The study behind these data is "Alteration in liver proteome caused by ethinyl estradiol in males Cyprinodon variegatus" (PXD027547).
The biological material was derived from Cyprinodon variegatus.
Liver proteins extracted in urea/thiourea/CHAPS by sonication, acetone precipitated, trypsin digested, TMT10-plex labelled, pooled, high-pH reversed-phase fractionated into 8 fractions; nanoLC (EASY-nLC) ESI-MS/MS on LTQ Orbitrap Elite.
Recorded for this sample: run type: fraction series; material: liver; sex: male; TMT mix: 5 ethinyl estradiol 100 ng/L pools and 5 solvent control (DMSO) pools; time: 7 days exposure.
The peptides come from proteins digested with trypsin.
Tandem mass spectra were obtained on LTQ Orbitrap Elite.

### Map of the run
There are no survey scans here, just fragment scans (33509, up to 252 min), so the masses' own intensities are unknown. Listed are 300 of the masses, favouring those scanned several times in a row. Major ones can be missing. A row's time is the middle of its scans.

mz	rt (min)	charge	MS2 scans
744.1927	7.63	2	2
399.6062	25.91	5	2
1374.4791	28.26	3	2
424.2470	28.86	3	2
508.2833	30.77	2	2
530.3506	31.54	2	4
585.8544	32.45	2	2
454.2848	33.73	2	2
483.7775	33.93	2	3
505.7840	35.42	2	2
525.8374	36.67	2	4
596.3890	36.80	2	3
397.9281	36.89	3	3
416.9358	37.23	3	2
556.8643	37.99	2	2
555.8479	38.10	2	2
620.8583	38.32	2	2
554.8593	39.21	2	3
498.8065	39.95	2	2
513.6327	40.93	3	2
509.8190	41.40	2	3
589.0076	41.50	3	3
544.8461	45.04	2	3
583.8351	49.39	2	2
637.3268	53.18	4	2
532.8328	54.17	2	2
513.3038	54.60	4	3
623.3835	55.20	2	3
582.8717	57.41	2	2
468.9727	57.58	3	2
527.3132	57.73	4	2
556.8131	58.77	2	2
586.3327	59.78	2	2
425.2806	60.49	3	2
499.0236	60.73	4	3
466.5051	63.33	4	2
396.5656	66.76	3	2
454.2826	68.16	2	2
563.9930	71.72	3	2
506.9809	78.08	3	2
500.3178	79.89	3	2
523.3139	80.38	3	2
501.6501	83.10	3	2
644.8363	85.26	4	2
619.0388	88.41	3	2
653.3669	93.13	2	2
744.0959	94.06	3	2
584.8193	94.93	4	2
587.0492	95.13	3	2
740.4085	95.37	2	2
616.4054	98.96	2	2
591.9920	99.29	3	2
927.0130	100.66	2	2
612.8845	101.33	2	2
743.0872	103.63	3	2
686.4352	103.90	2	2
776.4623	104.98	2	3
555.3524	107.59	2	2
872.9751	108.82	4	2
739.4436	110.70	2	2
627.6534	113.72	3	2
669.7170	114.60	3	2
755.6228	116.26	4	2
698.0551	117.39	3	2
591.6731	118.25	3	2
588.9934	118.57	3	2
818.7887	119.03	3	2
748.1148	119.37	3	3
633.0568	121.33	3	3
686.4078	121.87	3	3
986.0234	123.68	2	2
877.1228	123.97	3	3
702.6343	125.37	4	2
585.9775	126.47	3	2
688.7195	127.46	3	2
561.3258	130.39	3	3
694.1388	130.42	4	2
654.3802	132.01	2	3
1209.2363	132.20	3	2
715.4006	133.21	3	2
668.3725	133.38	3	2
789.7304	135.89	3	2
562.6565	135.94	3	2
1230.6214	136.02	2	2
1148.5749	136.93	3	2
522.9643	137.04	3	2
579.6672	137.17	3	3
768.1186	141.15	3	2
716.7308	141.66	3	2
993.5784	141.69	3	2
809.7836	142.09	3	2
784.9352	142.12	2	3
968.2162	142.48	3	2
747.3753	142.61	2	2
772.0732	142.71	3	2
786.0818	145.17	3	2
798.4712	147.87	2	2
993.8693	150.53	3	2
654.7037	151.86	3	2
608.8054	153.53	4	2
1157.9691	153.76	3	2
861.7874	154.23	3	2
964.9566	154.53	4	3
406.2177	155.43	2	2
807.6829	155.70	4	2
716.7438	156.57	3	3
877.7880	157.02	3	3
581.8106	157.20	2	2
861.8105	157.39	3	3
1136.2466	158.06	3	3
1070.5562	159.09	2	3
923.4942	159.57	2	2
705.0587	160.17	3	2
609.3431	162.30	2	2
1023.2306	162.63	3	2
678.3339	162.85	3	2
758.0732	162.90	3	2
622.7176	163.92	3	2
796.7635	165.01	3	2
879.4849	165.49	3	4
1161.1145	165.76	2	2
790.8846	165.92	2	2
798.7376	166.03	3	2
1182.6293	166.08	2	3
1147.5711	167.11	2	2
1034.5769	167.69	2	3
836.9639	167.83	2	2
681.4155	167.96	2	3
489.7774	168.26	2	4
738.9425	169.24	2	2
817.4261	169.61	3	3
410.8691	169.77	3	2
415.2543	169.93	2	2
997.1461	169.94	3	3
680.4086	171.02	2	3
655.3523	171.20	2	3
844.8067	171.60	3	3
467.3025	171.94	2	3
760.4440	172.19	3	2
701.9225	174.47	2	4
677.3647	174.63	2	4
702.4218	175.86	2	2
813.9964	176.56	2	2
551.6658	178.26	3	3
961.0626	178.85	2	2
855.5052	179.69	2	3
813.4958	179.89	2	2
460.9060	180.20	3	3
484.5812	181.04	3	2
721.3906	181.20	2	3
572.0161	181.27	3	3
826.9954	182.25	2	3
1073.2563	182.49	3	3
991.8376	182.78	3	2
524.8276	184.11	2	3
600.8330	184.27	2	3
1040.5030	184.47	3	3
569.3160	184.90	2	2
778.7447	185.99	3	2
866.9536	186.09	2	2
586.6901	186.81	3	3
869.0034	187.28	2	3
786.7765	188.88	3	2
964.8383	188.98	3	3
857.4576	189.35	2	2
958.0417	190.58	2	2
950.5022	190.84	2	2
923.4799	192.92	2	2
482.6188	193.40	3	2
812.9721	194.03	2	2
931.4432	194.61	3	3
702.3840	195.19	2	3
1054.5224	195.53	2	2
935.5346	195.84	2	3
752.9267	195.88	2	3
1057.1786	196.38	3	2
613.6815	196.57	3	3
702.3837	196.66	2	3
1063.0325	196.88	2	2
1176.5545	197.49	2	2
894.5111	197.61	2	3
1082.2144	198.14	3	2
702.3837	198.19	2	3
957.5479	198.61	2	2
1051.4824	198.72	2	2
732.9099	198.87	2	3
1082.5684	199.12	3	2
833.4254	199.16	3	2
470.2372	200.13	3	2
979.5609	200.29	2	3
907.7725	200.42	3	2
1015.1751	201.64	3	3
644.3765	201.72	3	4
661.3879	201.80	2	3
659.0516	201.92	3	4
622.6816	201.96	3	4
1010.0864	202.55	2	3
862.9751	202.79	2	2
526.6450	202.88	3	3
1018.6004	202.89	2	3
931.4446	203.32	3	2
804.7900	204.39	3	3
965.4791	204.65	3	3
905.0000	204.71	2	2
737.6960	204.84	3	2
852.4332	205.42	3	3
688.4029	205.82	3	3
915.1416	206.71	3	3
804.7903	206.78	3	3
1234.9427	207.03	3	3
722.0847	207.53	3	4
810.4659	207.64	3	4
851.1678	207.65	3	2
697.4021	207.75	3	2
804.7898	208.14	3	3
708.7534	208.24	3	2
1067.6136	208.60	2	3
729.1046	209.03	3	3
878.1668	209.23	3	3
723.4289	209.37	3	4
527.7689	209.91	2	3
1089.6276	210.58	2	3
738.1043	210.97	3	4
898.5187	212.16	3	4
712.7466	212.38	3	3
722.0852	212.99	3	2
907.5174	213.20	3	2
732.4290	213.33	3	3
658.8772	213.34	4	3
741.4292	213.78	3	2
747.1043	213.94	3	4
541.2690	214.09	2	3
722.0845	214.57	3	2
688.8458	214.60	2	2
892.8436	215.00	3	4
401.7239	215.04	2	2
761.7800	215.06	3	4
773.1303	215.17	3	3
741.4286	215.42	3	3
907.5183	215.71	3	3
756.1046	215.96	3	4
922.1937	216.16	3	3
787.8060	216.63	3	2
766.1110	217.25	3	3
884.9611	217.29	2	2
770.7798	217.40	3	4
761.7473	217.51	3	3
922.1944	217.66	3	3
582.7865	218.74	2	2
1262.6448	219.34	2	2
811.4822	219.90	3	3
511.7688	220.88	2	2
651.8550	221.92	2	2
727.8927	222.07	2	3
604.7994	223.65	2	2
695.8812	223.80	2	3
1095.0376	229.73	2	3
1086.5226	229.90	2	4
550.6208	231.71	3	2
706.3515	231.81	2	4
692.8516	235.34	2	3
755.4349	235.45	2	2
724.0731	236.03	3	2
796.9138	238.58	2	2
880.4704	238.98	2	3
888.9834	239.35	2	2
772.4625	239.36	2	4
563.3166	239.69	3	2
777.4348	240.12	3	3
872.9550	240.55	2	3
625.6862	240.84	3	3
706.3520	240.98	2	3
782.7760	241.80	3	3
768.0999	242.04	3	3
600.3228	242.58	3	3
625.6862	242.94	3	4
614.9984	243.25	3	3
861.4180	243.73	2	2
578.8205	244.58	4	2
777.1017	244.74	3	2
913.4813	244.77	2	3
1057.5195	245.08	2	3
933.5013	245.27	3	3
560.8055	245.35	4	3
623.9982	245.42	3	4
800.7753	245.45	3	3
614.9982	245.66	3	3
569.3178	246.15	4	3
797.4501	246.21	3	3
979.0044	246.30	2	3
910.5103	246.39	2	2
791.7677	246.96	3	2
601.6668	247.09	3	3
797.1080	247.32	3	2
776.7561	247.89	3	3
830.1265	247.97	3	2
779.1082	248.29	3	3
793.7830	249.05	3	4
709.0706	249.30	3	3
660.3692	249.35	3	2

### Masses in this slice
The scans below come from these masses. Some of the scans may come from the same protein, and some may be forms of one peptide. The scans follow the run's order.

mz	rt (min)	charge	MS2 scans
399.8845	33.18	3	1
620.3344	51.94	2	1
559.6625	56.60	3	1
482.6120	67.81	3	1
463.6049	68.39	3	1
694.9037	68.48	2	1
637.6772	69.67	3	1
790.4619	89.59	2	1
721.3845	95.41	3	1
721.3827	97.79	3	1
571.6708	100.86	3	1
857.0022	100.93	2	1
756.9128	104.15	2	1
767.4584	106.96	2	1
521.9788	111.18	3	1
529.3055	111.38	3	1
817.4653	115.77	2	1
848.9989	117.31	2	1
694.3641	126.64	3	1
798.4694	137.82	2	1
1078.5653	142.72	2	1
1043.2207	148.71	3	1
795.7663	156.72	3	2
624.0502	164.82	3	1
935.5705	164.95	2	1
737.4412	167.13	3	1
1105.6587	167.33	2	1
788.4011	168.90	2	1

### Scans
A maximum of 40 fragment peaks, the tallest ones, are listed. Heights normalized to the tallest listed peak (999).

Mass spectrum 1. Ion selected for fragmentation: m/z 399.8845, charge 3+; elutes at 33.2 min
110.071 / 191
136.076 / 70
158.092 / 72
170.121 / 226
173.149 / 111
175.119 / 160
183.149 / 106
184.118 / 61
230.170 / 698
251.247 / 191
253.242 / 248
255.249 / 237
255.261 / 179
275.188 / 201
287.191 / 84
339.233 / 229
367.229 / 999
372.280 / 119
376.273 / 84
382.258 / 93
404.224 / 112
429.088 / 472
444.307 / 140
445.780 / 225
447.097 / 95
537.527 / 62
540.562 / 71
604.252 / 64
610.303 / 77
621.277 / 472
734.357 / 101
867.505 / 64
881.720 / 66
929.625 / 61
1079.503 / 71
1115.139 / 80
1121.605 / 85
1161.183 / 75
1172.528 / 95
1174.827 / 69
Fragment annotation:
175.119	y1 +R
404.224	y4 +TGA
621.277	y6 +GC(cam)
734.357	y7 +L
367.229	b1 +(tmt)-H
184.118	b1++
158.092	y1-NH3
604.252	y6-NH3
339.233	a1
110.071	immonium H
230.170	intact tag
Match: (tmt)-HPLGC(cam)TGAR, probability 0.99
Source protein: Acetyl-CoA acyltransferase 1 (A0A3Q2CLQ9)

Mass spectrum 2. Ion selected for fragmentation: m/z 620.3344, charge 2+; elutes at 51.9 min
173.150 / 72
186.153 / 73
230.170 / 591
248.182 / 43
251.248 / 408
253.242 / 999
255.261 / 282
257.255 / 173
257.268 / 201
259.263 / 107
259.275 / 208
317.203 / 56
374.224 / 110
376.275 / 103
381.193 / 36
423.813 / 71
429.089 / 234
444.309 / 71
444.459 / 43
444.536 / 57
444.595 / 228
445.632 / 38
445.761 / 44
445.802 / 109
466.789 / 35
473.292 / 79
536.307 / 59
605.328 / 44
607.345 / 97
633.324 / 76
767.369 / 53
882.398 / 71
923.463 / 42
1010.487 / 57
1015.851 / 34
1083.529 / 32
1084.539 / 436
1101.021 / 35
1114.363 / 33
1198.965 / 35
Fragment annotation:
376.275	y1 +K(tmt)
536.307	y2 +C(cam)
607.345	y3 +A
767.369	y4 +C(cam)
923.463	y6 +GV
317.203	b1 +(tmt)-S
374.224	b2 +G
473.292	b3 +V
633.324	b4 +C(cam)
605.328	a4
230.170	intact tag
Match: (tmt)-SGVC(cam)AC(cam)K(tmt), probability 0.90
Source protein: Insulin-like growth factor binding protein 7 (A0A3Q2GBK8)

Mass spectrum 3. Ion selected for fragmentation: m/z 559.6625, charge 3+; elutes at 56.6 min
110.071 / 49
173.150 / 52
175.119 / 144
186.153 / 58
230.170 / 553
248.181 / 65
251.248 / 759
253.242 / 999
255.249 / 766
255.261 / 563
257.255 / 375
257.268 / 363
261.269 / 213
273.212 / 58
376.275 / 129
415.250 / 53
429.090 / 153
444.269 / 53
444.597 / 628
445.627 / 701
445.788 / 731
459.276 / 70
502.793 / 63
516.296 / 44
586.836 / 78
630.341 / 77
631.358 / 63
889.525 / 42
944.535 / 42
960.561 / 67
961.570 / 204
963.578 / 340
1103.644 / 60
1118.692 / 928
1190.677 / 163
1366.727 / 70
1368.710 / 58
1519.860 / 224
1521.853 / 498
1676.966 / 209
Fragment annotation:
175.119	y1 +R
459.276	b4++
502.793	b5++ +S
1103.644	b6 +V
1190.677	b7 +S
631.358	b8++ +A
586.836	b7-H2O++
1676.966	p
230.170	intact tag
Match: (tmt)-TNK(tmt)DSVSAIQR, probability 0.90
Source protein: Carnitine O-acetyltransferase (A0A3Q2CZ23)

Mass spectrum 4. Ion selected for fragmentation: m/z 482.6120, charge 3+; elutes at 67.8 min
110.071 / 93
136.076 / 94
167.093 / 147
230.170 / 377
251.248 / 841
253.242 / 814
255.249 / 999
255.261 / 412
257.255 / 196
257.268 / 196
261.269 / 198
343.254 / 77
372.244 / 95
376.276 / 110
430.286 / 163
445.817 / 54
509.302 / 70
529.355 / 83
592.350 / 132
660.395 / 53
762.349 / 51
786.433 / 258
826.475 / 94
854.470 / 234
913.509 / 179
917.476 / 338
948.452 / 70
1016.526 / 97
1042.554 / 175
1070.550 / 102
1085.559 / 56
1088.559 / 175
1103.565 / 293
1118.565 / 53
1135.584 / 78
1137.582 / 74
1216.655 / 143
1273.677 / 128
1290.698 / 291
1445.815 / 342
Fragment annotation:
376.276	y1 +K(tmt)
592.350	y3 +SE
786.433	y4 +H(cam)
917.476	y5 +M
1103.565	y7 +SV
343.254	b1 +(tmt)-L
430.286	b2 +S
529.355	b3 +V
660.395	b4 +M
854.470	b5 +H(cam)
1070.550	b7 +SE
1085.559	y7-H2O
1042.554	a7
1445.815	p
110.071	immonium H
230.170	intact tag
Match: (tmt)-LSVMH(cam)SEK(tmt), probability 0.90
Source protein: Hemoglobin subunit epsilon 1 (A0A3Q2D152) (or a close relative)

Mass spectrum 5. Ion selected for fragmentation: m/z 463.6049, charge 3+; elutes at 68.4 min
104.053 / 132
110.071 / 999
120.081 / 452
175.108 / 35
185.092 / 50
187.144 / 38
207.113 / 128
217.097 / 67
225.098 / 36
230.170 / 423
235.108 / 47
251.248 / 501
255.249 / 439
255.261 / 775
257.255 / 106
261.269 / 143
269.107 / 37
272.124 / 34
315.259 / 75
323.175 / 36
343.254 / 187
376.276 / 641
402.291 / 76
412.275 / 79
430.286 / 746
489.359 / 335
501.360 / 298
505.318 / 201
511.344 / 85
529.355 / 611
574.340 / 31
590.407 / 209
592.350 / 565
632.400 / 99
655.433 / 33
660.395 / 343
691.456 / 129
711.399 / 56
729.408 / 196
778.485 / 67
Relative to scan 4, this peptide measures about 57.02 Da lighter. Shared peaks include that scan's b1, b2, b3, b4, y1 and y3. Shifted by that mass: that scan's y4 to 729.408.
Fragment annotation:
376.276	y1 +K(tmt)
505.318	y2 +E
592.350	y3 +S
729.408	y4 +H
343.254	b1 +(tmt)-L
430.286	b2 +S
529.355	b3 +V
660.395	b4 +M
574.340	y3-H2O
711.399	y4-H2O
412.275	b2-H2O
511.344	b3-H2O
315.259	a1
402.291	a2
501.360	a3
632.400	a4
225.098	int(HS)
269.107	int(MH)
104.053	immonium M
110.071	immonium H
230.170	intact tag
Match: (tmt)-LSVMHSEK(tmt), probability 0.99
Source protein: Hemoglobin subunit epsilon 1 (A0A3Q2D152) (or a close relative)

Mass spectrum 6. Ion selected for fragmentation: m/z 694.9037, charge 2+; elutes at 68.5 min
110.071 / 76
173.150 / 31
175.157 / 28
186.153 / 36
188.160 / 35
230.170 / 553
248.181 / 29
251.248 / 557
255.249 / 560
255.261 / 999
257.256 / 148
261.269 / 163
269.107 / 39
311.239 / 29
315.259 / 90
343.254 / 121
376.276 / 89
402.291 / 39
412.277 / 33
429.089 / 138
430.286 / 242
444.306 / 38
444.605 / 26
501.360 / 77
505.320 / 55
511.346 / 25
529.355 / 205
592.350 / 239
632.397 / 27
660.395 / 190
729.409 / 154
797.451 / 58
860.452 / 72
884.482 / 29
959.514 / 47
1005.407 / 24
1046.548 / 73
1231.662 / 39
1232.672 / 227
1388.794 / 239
The same neutral mass as scan 5, in a different charge state and at about the same time. Recurring here: that scan's b1, b2, b3, b4, y1, y2, y3 and y4.
Fragment annotation:
376.276	y1 +K(tmt)
505.320	y2 +E
592.350	y3 +S
729.409	y4 +H
860.452	y5 +M
959.514	y6 +V
1046.548	y7 +S
343.254	b1 +(tmt)-L
430.286	b2 +S
529.355	b3 +V
660.395	b4 +M
797.451	b5 +H
884.482	b6 +S
412.277	b2-H2O
511.346	b3-H2O
315.259	a1
402.291	a2
501.360	a3
632.397	a4
1388.794	p
110.071	immonium H
230.170	intact tag
Match: (tmt)-LSVMHSEK(tmt), probability 0.99
Source protein: Hemoglobin subunit epsilon 1 (A0A3Q2D152) (or a close relative)

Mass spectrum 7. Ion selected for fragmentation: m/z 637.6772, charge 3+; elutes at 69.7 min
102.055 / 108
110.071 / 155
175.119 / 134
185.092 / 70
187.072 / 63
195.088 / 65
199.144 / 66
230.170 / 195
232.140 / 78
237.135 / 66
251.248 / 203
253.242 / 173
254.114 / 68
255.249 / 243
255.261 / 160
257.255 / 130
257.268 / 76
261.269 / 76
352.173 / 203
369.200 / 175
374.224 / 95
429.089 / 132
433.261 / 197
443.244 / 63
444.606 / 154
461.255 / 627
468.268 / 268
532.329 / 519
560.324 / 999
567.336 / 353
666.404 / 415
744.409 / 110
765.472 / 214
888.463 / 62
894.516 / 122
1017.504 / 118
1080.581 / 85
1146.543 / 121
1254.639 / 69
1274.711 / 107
Fragment annotation:
175.119	y1 +R
232.140	y2 +G
369.200	y3 +H
468.268	y4 +V
567.336	y5 +V
666.404	y6 +V
765.472	y7 +V
894.516	y8 +E
1080.581	y10 +GE
1254.639	y12 +SS
374.224	b2 +(tmt)-GS
461.255	b3 +S
560.324	b4 +V
744.409	b6 +PS
888.463	b8 +SG
1017.504	b9 +E
1146.543	b10 +E
352.173	y3-NH3
443.244	b3-H2O
433.261	a3
532.329	a4
185.092	int(PS)
187.072	int(GE)
195.088	int(HG)
199.144	int(VV)
237.135	int(VH)
102.055	immonium E
110.071	immonium H
230.170	intact tag
Match: (tmt)-GSSVPSSGEEVVVVHGR, probability 0.99
Source protein: Acetyl-CoA acyltransferase 1 (A0A3Q2CLQ9)

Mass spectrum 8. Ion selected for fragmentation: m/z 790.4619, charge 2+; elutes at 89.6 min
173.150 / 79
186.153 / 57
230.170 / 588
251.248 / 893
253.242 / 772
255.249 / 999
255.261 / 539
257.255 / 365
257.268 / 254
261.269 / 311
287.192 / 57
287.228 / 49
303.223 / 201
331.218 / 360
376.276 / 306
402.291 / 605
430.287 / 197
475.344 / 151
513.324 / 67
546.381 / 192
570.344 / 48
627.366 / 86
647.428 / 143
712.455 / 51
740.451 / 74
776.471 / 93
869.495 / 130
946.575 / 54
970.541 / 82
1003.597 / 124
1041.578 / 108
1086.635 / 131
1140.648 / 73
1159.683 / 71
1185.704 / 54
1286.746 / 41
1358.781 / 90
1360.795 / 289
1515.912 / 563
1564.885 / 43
Fragment annotation:
376.276	y1 +K(tmt)
475.344	y2 +V
546.381	y3 +A
647.428	y4 +T
776.471	y5 +E
946.575	y7 +GL
1003.597	y8 +G
331.218	b1 +(tmt)-T
430.287	b2 +V
1086.635	y9-CH4SO
1185.704	y10-CH4SO
513.324	b3-CH4SO
570.344	b4-CH4SO
627.366	b5-CH4SO
740.451	b6-CH4SO
869.495	b7-CH4SO
970.541	b8-CH4SO
1041.578	b9-CH4SO
1140.648	b10-CH4SO
303.223	a1
402.291	a2
230.170	intact tag
Match: (tmt)-TVM(ox)GGLETAVK(tmt), probability 0.99
Source protein: Hemoglobin subunit epsilon 1 (A0A3Q2D152) (or a close relative)

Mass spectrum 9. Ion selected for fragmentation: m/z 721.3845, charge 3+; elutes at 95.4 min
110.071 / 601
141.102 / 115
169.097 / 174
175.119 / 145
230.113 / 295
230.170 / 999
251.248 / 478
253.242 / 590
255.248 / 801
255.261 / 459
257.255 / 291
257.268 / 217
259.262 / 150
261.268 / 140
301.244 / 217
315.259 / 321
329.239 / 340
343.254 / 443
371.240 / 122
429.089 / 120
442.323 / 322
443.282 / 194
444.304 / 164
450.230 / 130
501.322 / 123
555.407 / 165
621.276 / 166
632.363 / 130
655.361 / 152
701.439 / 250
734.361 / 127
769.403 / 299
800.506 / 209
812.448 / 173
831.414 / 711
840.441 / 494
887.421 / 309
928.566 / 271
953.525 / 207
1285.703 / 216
Compared with scan 1, the neutral mass is about 964.50 Da heavier. Recurring here: scan 1's y1, y6 and y7.
Fragment annotation:
175.119	y1 +R
621.276	y6
734.361	y7 +L
831.414	y8 +P
329.239	b1 +(tmt)-V
443.282	b2 +N
655.361	b4 +PN(deam)
769.403	b6 +GG
840.441	b7 +A
953.525	b8 +I
301.244	a1
812.448	a7
230.113	int(TGA)
110.071	immonium H
230.170	intact tag
Match: (tmt)-VNPN(deam)GGAIALGHPLGC(cam)TGAR, probability 0.95
Source protein: Acetyl-CoA acyltransferase 1 (A0A3Q2CLQ9)

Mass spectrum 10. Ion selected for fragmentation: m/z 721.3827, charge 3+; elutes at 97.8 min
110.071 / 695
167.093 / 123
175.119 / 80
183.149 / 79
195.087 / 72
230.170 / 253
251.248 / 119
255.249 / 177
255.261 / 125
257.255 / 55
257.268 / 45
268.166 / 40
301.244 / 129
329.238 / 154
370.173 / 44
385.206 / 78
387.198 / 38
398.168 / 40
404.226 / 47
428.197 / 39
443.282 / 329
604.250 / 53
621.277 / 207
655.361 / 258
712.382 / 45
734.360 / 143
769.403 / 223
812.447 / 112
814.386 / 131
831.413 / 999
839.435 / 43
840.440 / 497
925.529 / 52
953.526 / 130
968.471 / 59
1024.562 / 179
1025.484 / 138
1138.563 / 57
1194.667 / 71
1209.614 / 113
The same precursor as scan 9, but 2 min later. Recurring here: scan 9's b4, b6, b7, b8, y1, y6, y7 and y8.
Fragment annotation:
175.119	y1 +R
404.226	y4 +TGA
621.277	y6 +GC(cam)
734.360	y7 +L
831.413	y8 +P
968.471	y9 +H
1209.614	y12 +ALG
329.238	b1 +(tmt)-V
443.282	b2 +N
655.361	b4 +PN(deam)
712.382	b5 +G
769.403	b6 +G
840.440	b7 +A
953.526	b8 +I
1024.562	b9 +A
1194.667	b11 +LG
387.198	y4-NH3
604.250	y6-NH3
814.386	y8-NH3
301.244	a1
812.447	a7
925.529	a8
167.093	int(GH-CO)
195.087	int(GH)
268.166	int(PLG)
398.168	int(PN(deam)GGA)
428.197	int(PLGC(cam))
110.071	immonium H
230.170	intact tag
Match: (tmt)-VNPN(deam)GGAIALGHPLGC(cam)TGAR, probability 0.98
Source protein: Acetyl-CoA acyltransferase 1 (A0A3Q2CLQ9)

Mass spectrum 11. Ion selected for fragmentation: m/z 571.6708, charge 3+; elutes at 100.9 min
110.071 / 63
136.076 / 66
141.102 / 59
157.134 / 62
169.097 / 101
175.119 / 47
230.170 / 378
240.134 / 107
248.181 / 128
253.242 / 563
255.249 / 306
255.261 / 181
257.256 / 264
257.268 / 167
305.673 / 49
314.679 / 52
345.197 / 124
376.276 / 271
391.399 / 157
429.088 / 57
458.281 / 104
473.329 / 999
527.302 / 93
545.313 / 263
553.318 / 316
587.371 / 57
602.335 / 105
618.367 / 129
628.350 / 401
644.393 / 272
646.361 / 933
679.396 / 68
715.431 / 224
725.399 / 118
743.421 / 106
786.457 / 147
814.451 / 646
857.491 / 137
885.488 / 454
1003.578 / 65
Fragment annotation:
376.276	y1 +K(tmt)
473.329	y2 +P
587.371	y3 +N
644.393	y4 +G
715.431	y5 +A
345.197	b1 +(tmt)-D
458.281	b2 +L
545.313	b3 +S
646.361	b4 +T
743.421	b5 +P
814.451	b6 +A
885.488	b7 +A
527.302	b3-H2O
628.350	b4-H2O
725.399	b5-H2O
618.367	a4
786.457	a6
857.491	a7
141.102	int(PA-CO)
169.097	int(PA)
240.134	int(PAA)
230.170	intact tag
Match: (tmt)-DLSTPAAIAGNPK(tmt), probability 0.99
Source protein: Hemoglobin subunit epsilon 1 (A0A3Q2D152) (or a close relative)

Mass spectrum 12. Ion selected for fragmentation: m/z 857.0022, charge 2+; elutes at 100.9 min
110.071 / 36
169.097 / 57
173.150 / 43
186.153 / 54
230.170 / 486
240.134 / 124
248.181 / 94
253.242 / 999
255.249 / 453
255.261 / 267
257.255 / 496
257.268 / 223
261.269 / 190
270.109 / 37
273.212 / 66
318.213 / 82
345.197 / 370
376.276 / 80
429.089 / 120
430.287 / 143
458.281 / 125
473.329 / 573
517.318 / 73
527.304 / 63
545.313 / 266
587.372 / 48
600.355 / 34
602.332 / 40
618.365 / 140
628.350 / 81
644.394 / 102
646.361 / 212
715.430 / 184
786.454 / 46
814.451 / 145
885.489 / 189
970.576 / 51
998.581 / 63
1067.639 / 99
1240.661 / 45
Same neutral mass as scan 11, in a different charge state and at about the same time. Recurring here: scan 11's b4, b6, b7, y1, y2, y3, y4 and y5.
Fragment annotation:
376.276	y1 +K(tmt)
473.329	y2 +P
587.372	y3 +N
644.394	y4 +G
715.430	y5 +A
1067.639	y9
345.197	b1 +(tmt)-D
458.281	b2 +L
545.313	b3 +S
646.361	b4 +T
814.451	b6 +PA
885.489	b7 +A
998.581	b8 +I
527.304	b3-H2O
628.350	b4-H2O
430.287	a2
517.318	a3
618.365	a4
786.454	a6
970.576	a8
169.097	int(PA)
240.134	int(PAA)
230.170	intact tag
Match: (tmt)-DLSTPAAIAGNPK(tmt), probability 0.99
Source protein: Hemoglobin subunit epsilon 1 (A0A3Q2D152) (or a close relative)

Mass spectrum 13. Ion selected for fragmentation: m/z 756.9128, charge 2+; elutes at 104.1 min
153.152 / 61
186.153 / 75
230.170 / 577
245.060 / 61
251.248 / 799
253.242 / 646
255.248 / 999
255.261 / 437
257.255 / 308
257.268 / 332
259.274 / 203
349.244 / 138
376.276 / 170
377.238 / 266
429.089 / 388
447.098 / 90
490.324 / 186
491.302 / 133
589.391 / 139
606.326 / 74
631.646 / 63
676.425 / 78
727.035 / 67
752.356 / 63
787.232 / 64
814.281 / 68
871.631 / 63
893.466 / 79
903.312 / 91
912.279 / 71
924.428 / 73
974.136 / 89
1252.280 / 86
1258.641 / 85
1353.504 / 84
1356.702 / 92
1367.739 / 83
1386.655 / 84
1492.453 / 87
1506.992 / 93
Fragment annotation:
376.276	y1 +K(tmt)
491.302	y2 +D
606.326	y3 +D
924.428	y6 +SC(cam)A
377.238	b1 +(tmt)-F
490.324	b2 +I
589.391	b3 +V
676.425	b4 +S
349.244	a1
230.170	intact tag
Match: (tmt)-FIVSC(cam)ADDK(tmt), probability 0.99
Source protein: Lissencephaly-1 homolog (PAFAH1B1, A0A3Q2E6W5)

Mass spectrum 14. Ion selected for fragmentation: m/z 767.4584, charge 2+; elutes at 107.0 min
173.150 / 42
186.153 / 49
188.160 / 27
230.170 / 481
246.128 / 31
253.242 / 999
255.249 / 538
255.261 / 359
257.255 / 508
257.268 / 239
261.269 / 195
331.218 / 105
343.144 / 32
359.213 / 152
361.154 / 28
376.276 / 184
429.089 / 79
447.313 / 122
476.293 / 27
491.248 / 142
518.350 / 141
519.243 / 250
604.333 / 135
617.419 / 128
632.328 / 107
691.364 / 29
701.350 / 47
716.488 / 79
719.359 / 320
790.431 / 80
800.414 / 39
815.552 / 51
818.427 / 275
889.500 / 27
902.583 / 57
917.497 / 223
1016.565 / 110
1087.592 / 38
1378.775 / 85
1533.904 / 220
Fragment annotation:
376.276	y1 +K(tmt)
447.313	y2 +A
518.350	y3 +A
617.419	y4 +V
716.488	y5 +V
815.552	y6 +V
902.583	y7 +S
359.213	b1 +(tmt)-E
519.243	b2 +C(cam)
632.328	b3 +I
719.359	b4 +S
818.427	b5 +V
917.497	b6 +V
1016.565	b7 +V
1087.592	b8 +A
701.350	b4-H2O
800.414	b5-H2O
331.218	a1
491.248	a2
604.333	a3
691.364	a4
790.431	a5
889.500	a6
1533.904	p
343.144	int(C(cam)IS-H2O)
361.154	int(C(cam)IS)
230.170	intact tag
Match: (tmt)-EC(cam)ISVVVAAK(tmt), probability 0.99
Source protein: Hemoglobin subunit epsilon 1 (A0A3Q2D152) (or a close relative)

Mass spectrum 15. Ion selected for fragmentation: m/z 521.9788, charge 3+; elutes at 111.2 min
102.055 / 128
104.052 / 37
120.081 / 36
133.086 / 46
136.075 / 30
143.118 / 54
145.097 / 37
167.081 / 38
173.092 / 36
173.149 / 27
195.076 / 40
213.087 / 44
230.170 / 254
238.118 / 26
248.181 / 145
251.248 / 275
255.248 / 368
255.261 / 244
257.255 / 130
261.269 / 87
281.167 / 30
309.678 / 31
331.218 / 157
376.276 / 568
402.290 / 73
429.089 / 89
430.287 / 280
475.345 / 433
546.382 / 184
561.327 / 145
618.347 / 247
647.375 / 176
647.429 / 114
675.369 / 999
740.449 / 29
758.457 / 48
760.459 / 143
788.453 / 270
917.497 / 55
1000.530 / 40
Against scan 8, this peptide measures about 15.99 Da lighter. The peaks in common include scan 8's b1, b2, y1, y2, y3 and y4.
Fragment annotation:
376.276	y1 +K(tmt)
475.345	y2 +V
546.382	y3 +A
647.429	y4 +T
331.218	b1 +(tmt)-T
430.287	b2 +V
561.327	b3 +M
618.347	b4 +G
675.369	b5 +G
788.453	b6 +L
917.497	b7 +E
758.457	y5-H2O
1000.530	b8-H2O
402.290	a2
647.375	a5
760.459	a6
145.097	int(TA-CO)
173.092	int(TA)
102.055	immonium E
104.052	immonium M
230.170	intact tag
Match: (tmt)-TVMGGLETAVK(tmt), probability 0.99
Source protein: Hemoglobin subunit epsilon 1 (A0A3Q2D152) (or a close relative)

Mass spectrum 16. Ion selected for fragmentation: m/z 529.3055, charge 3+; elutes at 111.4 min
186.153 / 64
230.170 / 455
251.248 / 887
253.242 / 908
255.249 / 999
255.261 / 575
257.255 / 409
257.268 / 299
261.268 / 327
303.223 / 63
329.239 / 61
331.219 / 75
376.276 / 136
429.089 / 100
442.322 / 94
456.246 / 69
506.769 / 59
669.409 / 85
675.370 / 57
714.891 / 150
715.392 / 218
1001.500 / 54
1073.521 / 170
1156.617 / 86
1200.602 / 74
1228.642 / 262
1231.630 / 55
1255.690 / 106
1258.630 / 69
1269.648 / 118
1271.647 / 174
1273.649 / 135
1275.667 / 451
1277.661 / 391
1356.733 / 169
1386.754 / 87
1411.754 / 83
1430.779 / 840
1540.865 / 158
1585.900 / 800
Fragment annotation:
376.276	y1 +K(tmt)
1156.617	y9
1255.690	y10 +V
331.219	b1 +(tmt)-T
675.370	b5
303.223	a1
1585.900	p
230.170	intact tag
Match: (tmt)-TVMGGLETAVK(tmt) + a sodium ion in place of a proton (+21.982 Da) (site open), probability 0.25; or something else, probability 0.75
Source protein: Hemoglobin subunit epsilon 1 (A0A3Q2D152) (or a close relative), if the peptide is right

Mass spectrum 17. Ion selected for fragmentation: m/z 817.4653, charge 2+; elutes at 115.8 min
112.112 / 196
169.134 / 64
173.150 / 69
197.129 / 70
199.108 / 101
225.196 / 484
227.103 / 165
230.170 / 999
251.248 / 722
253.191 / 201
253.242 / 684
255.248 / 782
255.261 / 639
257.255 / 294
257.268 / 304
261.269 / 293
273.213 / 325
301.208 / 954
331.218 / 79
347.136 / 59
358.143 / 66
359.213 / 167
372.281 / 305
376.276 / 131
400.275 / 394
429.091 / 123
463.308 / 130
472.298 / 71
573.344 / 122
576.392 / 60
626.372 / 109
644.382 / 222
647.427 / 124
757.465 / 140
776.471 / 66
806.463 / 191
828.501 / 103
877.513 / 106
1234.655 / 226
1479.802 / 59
Fragment annotation:
376.276	y1 +K(tmt)
463.308	y2 +S
576.392	y3 +L
647.427	y4 +A
776.471	y5 +E
877.513	y6 +T
1234.655	y9 +PEM
301.208	b1 +(tmt)-A
400.275	b2 +V
626.372	b4 +PE
273.213	a1
372.281	a2
358.143	int(PEM)
230.170	intact tag
Match: (tmt)-AVPEMTEALSK(tmt), probability 0.99
Source protein: Electron transfer flavoprotein subunit alpha (A0A3Q2D5N0)

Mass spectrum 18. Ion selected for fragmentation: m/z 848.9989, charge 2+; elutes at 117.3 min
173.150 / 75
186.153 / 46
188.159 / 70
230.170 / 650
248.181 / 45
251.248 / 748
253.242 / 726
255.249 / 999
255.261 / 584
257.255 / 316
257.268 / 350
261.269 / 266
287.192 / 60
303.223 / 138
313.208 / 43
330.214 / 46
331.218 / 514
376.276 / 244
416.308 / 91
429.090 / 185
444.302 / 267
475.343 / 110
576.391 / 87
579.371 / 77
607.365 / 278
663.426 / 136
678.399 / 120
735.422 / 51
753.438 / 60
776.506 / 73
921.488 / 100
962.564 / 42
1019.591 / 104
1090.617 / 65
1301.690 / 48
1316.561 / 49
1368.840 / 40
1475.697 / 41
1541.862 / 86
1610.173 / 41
Fragment annotation:
376.276	y1 +K(tmt)
475.343	y2 +V
576.391	y3 +T
663.426	y4 +S
776.506	y5 +L
962.564	y7 +N(deam)A
1019.591	y8 +G
1090.617	y9 +A
331.218	b1 +(tmt)-T
444.302	b2 +I
607.365	b3 +Y
678.399	b4 +A
735.422	b5 +G
921.488	b7 +N(deam)A
303.223	a1
416.308	a2
579.371	a3
230.170	intact tag
Match: (tmt)-TIYAGN(deam)ALSTVK(tmt), probability 0.90
Source protein: Electron transfer flavoprotein subunit alpha (A0A3Q2D5N0)

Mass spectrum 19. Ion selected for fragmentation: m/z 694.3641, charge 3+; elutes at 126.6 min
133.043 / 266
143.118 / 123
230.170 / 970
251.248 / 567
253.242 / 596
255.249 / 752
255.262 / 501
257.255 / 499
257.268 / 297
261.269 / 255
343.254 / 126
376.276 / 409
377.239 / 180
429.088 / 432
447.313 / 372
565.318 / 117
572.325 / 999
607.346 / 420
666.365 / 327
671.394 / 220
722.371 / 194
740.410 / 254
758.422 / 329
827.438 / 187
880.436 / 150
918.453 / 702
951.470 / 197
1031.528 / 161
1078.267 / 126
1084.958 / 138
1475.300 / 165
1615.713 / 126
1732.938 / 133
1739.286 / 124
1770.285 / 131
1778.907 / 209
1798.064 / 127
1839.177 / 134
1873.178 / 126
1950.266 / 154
Fragment annotation:
376.276	y1 +K(tmt)
447.313	y2 +A
607.346	y3 +C(cam)
722.371	y4 +N(deam)
880.436	y6 +GT
951.470	y7 +A
343.254	b1 +(tmt)-L
572.325	b4 +GGD
671.394	b5 +V
758.422	b6 +S
918.453	b7 +C(cam)
1031.528	b8 +L
740.410	b6-H2O
133.043	immonium C(cam)
230.170	intact tag
Match: (tmt)-LGGDVSC(cam)LVAGTN(deam)C(cam)AK(tmt), probability 0.99
Source protein: Electron transfer flavoprotein subunit alpha (A0A3Q2D5N0)

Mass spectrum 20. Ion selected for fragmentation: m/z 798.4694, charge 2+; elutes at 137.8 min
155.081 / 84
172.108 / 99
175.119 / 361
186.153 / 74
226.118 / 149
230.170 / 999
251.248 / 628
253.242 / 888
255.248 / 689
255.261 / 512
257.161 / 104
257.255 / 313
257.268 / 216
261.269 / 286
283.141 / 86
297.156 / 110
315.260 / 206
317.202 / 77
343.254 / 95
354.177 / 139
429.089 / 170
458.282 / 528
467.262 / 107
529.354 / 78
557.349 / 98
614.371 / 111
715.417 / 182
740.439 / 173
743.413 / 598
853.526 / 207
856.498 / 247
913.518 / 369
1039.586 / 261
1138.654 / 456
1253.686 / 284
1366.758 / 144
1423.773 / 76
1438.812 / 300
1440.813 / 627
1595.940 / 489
Fragment annotation:
175.119	y1 +R
740.439	y7
853.526	y8 +I
1039.586	y10 +GE
1138.654	y11 +V
1253.686	y12 +D
343.254	b1 +(tmt)-I
458.282	b2 +D
557.349	b3 +V
614.371	b4 +G
743.413	b5 +E
856.498	b6 +I
913.518	b7 +G
257.161	y2-NH3
315.260	a1
529.354	a3
715.417	a5
1595.940	p
283.141	int(GPQ)
297.156	int(PQA)
354.177	int(GPQA)
230.170	intact tag
Match: (tmt)-IDVGEIGPQALVR, probability 0.99
Source protein: Hemoglobin subunit epsilon 1 (A0A3Q2D152) (or a close relative)

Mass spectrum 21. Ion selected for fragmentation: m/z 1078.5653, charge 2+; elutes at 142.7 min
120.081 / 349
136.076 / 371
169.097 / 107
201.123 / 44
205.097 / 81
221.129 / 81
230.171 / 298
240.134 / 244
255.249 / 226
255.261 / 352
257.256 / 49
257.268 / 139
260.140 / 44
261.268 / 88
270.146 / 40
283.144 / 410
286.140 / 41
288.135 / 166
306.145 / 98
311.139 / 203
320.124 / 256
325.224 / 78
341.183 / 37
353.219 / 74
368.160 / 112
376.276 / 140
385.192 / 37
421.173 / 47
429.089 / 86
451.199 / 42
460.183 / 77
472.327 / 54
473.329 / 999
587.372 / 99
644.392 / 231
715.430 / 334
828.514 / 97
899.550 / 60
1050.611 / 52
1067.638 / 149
Against scan 11, this peptide measures about 443.13 Da heavier. Shared peaks include scan 11's y1, y2, y3, y4 and y5.
Fragment annotation:
376.276	y1 +K(tmt)
473.329	y2 +P
587.372	y3 +N
644.392	y4 +G
715.430	y5 +A
828.514	y6 +I
899.550	y7 +A
1067.638	y9 +PA
311.139	b2 +YF
368.160	b3 +G
1050.611	y9-NH3
451.199	b4-H2O
283.144	a2
169.097	int(PA)
201.123	int(LS)
205.097	int(FG)
240.134	int(PAA)
270.146	int(TPA)
286.140	int(GDL)
288.135	int(FGT-H2O)
306.145	int(FGT)
320.124	int(FGD)
341.183	int(TPAA)
353.219	int(PAAI)
421.173	int(TFGD)
120.081	immonium F
136.076	immonium Y
230.171	intact tag
Match: YFGTFGDLSTPAAIAGNPK(tmt), probability 0.99
Source protein: Hemoglobin subunit epsilon 1 (A0A3Q2D152) (or a close relative)

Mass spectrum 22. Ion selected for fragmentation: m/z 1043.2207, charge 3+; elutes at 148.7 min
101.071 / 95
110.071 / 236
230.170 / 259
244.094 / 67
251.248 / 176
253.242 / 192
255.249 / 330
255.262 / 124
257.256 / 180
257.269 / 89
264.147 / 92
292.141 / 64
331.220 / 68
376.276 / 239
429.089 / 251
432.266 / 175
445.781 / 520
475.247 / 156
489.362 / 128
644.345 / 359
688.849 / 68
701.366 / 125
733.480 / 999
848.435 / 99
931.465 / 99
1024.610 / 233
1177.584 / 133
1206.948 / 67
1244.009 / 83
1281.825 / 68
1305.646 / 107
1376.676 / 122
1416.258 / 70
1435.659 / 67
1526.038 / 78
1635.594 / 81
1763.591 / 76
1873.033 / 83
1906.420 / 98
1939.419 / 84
Fragment annotation:
376.276	y1 +K(tmt)
489.362	y2 +I
733.480	y4 +PF
1024.610	y7 +PGH
331.220	b1 +(tmt)-T
432.266	b2 +T
644.345	b4 +PN(deam)
701.366	b5 +G
848.435	b6 +F
1177.584	b9 +TLD
1305.646	b10 +Q
1376.676	b11 +A
931.465	b7-H2O
244.094	int(DQ)
292.141	int(PGH)
101.071	immonium Q
110.071	immonium H
230.170	intact tag
Match: (tmt)-TTPN(deam)GFTLDQAIQTGVDNPGHPFIK(tmt), probability 0.98
Source protein: Creatine kinase U-type, mitochondrial (A0A3Q2DYS4)

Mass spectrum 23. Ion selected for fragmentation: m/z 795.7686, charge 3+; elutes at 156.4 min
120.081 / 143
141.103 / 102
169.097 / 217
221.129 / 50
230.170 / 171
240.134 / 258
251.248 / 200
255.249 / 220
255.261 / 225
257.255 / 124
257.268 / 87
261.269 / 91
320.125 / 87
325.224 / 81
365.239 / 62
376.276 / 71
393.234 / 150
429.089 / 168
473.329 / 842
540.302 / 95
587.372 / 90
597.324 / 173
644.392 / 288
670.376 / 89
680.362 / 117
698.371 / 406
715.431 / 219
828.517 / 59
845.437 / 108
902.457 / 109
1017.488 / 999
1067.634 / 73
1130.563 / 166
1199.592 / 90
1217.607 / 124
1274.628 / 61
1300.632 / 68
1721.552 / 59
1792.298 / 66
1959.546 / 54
Against scan 21, the neutral mass is about 229.17 Da heavier. Shared peaks include scan 21's y1, y2, y3, y4, y5, y6 and y9. Moved by the same mass: that scan's b2 to 540.302, b3 to 597.324.
Fragment annotation:
376.276	y1 +K(tmt)
473.329	y2 +P
587.372	y3 +N
644.392	y4 +G
715.431	y5 +A
828.517	y6 +I
1067.634	y9 +PAA
393.234	b1 +(tmt)-Y
540.302	b2 +F
597.324	b3 +G
698.371	b4 +T
845.437	b5 +F
902.457	b6 +G
1017.488	b7 +D
1130.563	b8 +L
1217.607	b9 +S
680.362	b4-H2O
1199.592	b9-H2O
1300.632	b10-H2O
365.239	a1
670.376	a4
141.103	int(PA-CO)
169.097	int(PA)
240.134	int(PAA)
320.125	int(FGD)
120.081	immonium F
230.170	intact tag
Match: (tmt)-YFGTFGDLSTPAAIAGNPK(tmt), probability 0.99
Source protein: Hemoglobin subunit epsilon 1 (A0A3Q2D152) (or a close relative)

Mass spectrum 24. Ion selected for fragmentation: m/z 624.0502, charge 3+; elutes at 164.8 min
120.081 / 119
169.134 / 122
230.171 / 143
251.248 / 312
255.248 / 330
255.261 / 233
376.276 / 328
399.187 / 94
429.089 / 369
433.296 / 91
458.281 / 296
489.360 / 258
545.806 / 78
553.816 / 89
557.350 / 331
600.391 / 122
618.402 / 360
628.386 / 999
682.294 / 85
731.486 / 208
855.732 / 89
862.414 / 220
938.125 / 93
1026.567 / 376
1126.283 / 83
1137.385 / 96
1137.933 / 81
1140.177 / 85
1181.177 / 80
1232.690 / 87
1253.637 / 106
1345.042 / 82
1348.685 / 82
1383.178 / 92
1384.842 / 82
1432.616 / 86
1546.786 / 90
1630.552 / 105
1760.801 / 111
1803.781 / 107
Fragment annotation:
376.276	y1 +K(tmt)
489.360	y2 +I
618.402	y3 +E
731.486	y4 +I
458.281	b2 +(tmt)-LD
557.350	b3 +V
628.386	b4 +A
1026.567	b8
600.391	y3-H2O
399.187	int(PVSD)
230.171	intact tag
Match: (tmt)-LDVAPVSDIIEIK(tmt), probability 0.99
Source protein: Electron transfer flavoprotein subunit alpha (A0A3Q2D5N0)

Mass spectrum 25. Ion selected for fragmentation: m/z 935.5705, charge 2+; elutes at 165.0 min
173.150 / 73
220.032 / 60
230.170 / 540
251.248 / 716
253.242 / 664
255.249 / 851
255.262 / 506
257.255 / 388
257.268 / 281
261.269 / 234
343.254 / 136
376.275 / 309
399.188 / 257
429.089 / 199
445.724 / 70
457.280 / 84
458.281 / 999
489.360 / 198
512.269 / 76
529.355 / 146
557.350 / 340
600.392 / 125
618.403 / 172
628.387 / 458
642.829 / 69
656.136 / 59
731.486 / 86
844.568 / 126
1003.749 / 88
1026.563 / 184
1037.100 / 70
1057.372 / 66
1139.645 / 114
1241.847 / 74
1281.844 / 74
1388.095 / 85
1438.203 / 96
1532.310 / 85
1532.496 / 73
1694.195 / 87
Same neutral mass as scan 24, at another charge and at about the same time. Recurring here: scan 24's b2, b3, b4, b8, y1, y2, y3 and y4.
Fragment annotation:
376.275	y1 +K(tmt)
489.360	y2 +I
618.403	y3 +E
731.486	y4 +I
844.568	y5 +I
343.254	b1 +(tmt)-L
458.281	b2 +D
557.350	b3 +V
628.387	b4 +A
1026.563	b8
1139.645	b9 +I
600.392	y3-H2O
529.355	a3
399.188	int(PVSD)
512.269	int(PVSDI)
230.170	intact tag
Match: (tmt)-LDVAPVSDIIEIK(tmt), probability 0.99
Source protein: Electron transfer flavoprotein subunit alpha (A0A3Q2D5N0)

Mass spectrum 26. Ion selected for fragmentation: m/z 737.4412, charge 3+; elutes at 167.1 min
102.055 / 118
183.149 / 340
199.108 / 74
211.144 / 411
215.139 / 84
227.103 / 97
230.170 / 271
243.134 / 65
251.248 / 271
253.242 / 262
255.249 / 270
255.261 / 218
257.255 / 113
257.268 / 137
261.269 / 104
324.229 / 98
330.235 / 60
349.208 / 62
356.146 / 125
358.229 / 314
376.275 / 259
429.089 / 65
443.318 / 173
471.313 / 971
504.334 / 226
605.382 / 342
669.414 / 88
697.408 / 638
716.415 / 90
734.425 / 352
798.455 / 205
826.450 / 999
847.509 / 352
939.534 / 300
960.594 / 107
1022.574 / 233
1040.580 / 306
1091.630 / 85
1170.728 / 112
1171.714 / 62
Fragment annotation:
376.275	y1 +K(tmt)
504.334	y2 +Q
605.382	y3 +T
734.425	y4 +E
847.509	y5 +L
960.594	y6 +I
1170.728	y8 +PL
358.229	b2 +(tmt)-GA
471.313	b3 +L
697.408	b5 +PE
826.450	b6 +E
939.534	b7 +L
1040.580	b8 +T
716.415	y4-H2O
1022.574	b8-H2O
330.235	a2
443.318	a3
669.414	a5
798.455	a6
183.149	int(LP-CO)
199.108	int(TP)
211.144	int(LP)
215.139	int(LT)
227.103	int(PE)
243.134	int(EL)
324.229	int(PLI)
356.146	int(PEE)
102.055	immonium E
230.170	intact tag
Match: (tmt)-GALPEELTPLILETQK(tmt), probability 0.99
Source protein: Electron transfer flavoprotein subunit alpha (A0A3Q2D5N0)

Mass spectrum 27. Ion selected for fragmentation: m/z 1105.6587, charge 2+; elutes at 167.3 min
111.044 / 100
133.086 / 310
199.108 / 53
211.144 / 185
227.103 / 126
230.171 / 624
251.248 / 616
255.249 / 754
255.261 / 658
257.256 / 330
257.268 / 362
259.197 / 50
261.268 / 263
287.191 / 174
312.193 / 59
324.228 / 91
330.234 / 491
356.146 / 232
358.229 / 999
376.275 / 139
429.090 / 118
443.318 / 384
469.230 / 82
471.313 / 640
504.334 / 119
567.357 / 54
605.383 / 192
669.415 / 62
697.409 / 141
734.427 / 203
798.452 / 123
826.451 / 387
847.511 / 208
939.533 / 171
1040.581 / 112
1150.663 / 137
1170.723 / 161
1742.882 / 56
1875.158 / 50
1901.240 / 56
The same neutral mass as scan 26, in a different charge state and at about the same time. The peaks in common include scan 26's b7, b8, y1, y2, y3, y4, y5 and y8.
Fragment annotation:
376.275	y1 +K(tmt)
504.334	y2 +Q
605.383	y3 +T
734.427	y4 +E
847.511	y5 +L
1170.723	y8 +PLI
287.191	b1 +(tmt)-G
358.229	b2 +A
471.313	b3 +L
697.409	b5 +PE
826.451	b6 +E
939.533	b7 +L
1040.581	b8 +T
259.197	a1
330.234	a2
443.318	a3
669.415	a5
798.452	a6
199.108	int(TP)
211.144	int(LP)
227.103	int(PE)
312.193	int(LTP)
324.228	int(PLI)
356.146	int(PEE)
469.230	int(LPEE)
230.171	intact tag
Match: (tmt)-GALPEELTPLILETQK(tmt), probability 0.99
Source protein: Electron transfer flavoprotein subunit alpha (A0A3Q2D5N0)

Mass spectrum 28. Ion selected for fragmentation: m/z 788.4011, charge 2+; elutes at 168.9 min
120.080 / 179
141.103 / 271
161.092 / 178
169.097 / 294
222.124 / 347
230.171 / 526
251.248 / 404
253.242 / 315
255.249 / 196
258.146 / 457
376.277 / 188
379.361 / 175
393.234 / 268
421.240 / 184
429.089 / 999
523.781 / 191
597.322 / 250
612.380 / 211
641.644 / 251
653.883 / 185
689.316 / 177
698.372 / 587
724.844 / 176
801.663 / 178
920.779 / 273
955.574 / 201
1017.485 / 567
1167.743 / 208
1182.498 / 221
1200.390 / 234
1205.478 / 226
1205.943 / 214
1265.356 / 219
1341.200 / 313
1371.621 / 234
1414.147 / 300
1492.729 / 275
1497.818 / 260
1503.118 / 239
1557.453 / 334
Against scan 23, the neutral mass is about 809.50 Da lighter. Shared peaks include scan 23's b1, b3, b4 and b7. Moved by the same mass: scan 23's y9 to 258.146 (y3 here).
Fragment annotation:
161.092	y2 +AA
258.146	y3 +P
393.234	b1 +(tmt)-Y
597.322	b3 +FG
698.372	b4 +T
1017.485	b7 +FGD
120.080	immonium F
230.171	intact tag
Match: (tmt)-YFGTFGDLSTPAA, probability 0.99
Source protein: Hemoglobin subunit epsilon 1 (A0A3Q2D152) (or a close relative)

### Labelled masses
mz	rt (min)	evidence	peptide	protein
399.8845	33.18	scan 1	(tmt)-HPLGC(cam)TGAR	Acetyl-CoA acyltransferase 1 (A0A3Q2CLQ9)
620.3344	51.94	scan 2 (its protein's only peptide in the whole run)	(tmt)-SGVC(cam)AC(cam)K(tmt)	Insulin-like growth factor binding protein 7 (A0A3Q2GBK8) (rests on one peptide)
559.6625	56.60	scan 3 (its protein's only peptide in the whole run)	(tmt)-TNK(tmt)DSVSAIQR	Carnitine O-acetyltransferase (A0A3Q2CZ23) (rests on one peptide)
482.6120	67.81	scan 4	(tmt)-LSVMH(cam)SEK(tmt)	Hemoglobin subunit epsilon 1 (A0A3Q2D152) (or a close relative)
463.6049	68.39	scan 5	(tmt)-LSVMHSEK(tmt)	Hemoglobin subunit epsilon 1 (A0A3Q2D152) (or a close relative)
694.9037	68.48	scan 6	(tmt)-LSVMHSEK(tmt)	Hemoglobin subunit epsilon 1 (A0A3Q2D152) (or a close relative)
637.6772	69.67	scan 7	(tmt)-GSSVPSSGEEVVVVHGR	Acetyl-CoA acyltransferase 1 (A0A3Q2CLQ9)
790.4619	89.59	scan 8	(tmt)-TVM(ox)GGLETAVK(tmt)	Hemoglobin subunit epsilon 1 (A0A3Q2D152) (or a close relative)
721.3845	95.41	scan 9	(tmt)-VNPN(deam)GGAIALGHPLGC(cam)TGAR	Acetyl-CoA acyltransferase 1 (A0A3Q2CLQ9)
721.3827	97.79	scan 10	(tmt)-VNPN(deam)GGAIALGHPLGC(cam)TGAR	Acetyl-CoA acyltransferase 1 (A0A3Q2CLQ9)
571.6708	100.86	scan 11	(tmt)-DLSTPAAIAGNPK(tmt)	Hemoglobin subunit epsilon 1 (A0A3Q2D152) (or a close relative)
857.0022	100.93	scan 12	(tmt)-DLSTPAAIAGNPK(tmt)	Hemoglobin subunit epsilon 1 (A0A3Q2D152) (or a close relative)
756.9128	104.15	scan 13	(tmt)-FIVSC(cam)ADDK(tmt)	PAFAH1B1
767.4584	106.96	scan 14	(tmt)-EC(cam)ISVVVAAK(tmt)	Hemoglobin subunit epsilon 1 (A0A3Q2D152) (or a close relative)
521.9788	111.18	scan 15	(tmt)-TVMGGLETAVK(tmt)	Hemoglobin subunit epsilon 1 (A0A3Q2D152) (or a close relative)
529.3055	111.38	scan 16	(tmt)-TVMGGLETAVK(tmt) with a sodium ion in place of a proton (+21.982 Da) (unlocalised) (only a guess)	Hemoglobin subunit epsilon 1 (A0A3Q2D152) (or a close relative), if the peptide is right
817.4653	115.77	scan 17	(tmt)-AVPEMTEALSK(tmt)	Electron transfer flavoprotein subunit alpha (A0A3Q2D5N0)
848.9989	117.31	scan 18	(tmt)-TIYAGN(deam)ALSTVK(tmt)	Electron transfer flavoprotein subunit alpha (A0A3Q2D5N0)
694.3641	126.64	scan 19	(tmt)-LGGDVSC(cam)LVAGTN(deam)C(cam)AK(tmt)	Electron transfer flavoprotein subunit alpha (A0A3Q2D5N0)
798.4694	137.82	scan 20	(tmt)-IDVGEIGPQALVR	Hemoglobin subunit epsilon 1 (A0A3Q2D152) (or a close relative)
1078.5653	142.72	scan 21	YFGTFGDLSTPAAIAGNPK(tmt)	Hemoglobin subunit epsilon 1 (A0A3Q2D152) (or a close relative)
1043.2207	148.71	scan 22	(tmt)-TTPN(deam)GFTLDQAIQTGVDNPGHPFIK(tmt)	Creatine kinase U-type, mitochondrial (A0A3Q2DYS4)
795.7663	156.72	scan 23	(tmt)-YFGTFGDLSTPAAIAGNPK(tmt)	Hemoglobin subunit epsilon 1 (A0A3Q2D152) (or a close relative)
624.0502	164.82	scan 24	(tmt)-LDVAPVSDIIEIK(tmt)	Electron transfer flavoprotein subunit alpha (A0A3Q2D5N0)
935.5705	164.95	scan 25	(tmt)-LDVAPVSDIIEIK(tmt)	Electron transfer flavoprotein subunit alpha (A0A3Q2D5N0)
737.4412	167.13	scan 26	(tmt)-GALPEELTPLILETQK(tmt)	Electron transfer flavoprotein subunit alpha (A0A3Q2D5N0)
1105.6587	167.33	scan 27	(tmt)-GALPEELTPLILETQK(tmt)	Electron transfer flavoprotein subunit alpha (A0A3Q2D5N0)
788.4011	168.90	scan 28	(tmt)-YFGTFGDLSTPAA	Hemoglobin subunit epsilon 1 (A0A3Q2D152) (or a close relative)

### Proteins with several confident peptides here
- Scans 1, 7, 9 and 10: 3 peptides of Acetyl-CoA acyltransferase 1 (A0A3Q2CLQ9). These scans cover residues 29-45 and 367-386 of its 425 residues.
- Scans 4, 5, 6, 8, 11, 12, 14, 15, 20, 21, 23 and 28: 7 peptides of Hemoglobin subunit epsilon 1 (A0A3Q2D152). These scans cover residues 19-31, 42-60, 67-77, 89-96 and 109-118 of its 148 residues. Scan 16 may belong here too.
- Scans 17, 18, 19, 24, 25, 26 and 27: 5 peptides of Electron transfer flavoprotein subunit alpha (A0A3Q2D5N0). These scans cover residues 89-104, 128-143, 169-181, 189-200 and 364-374 of its 374 residues.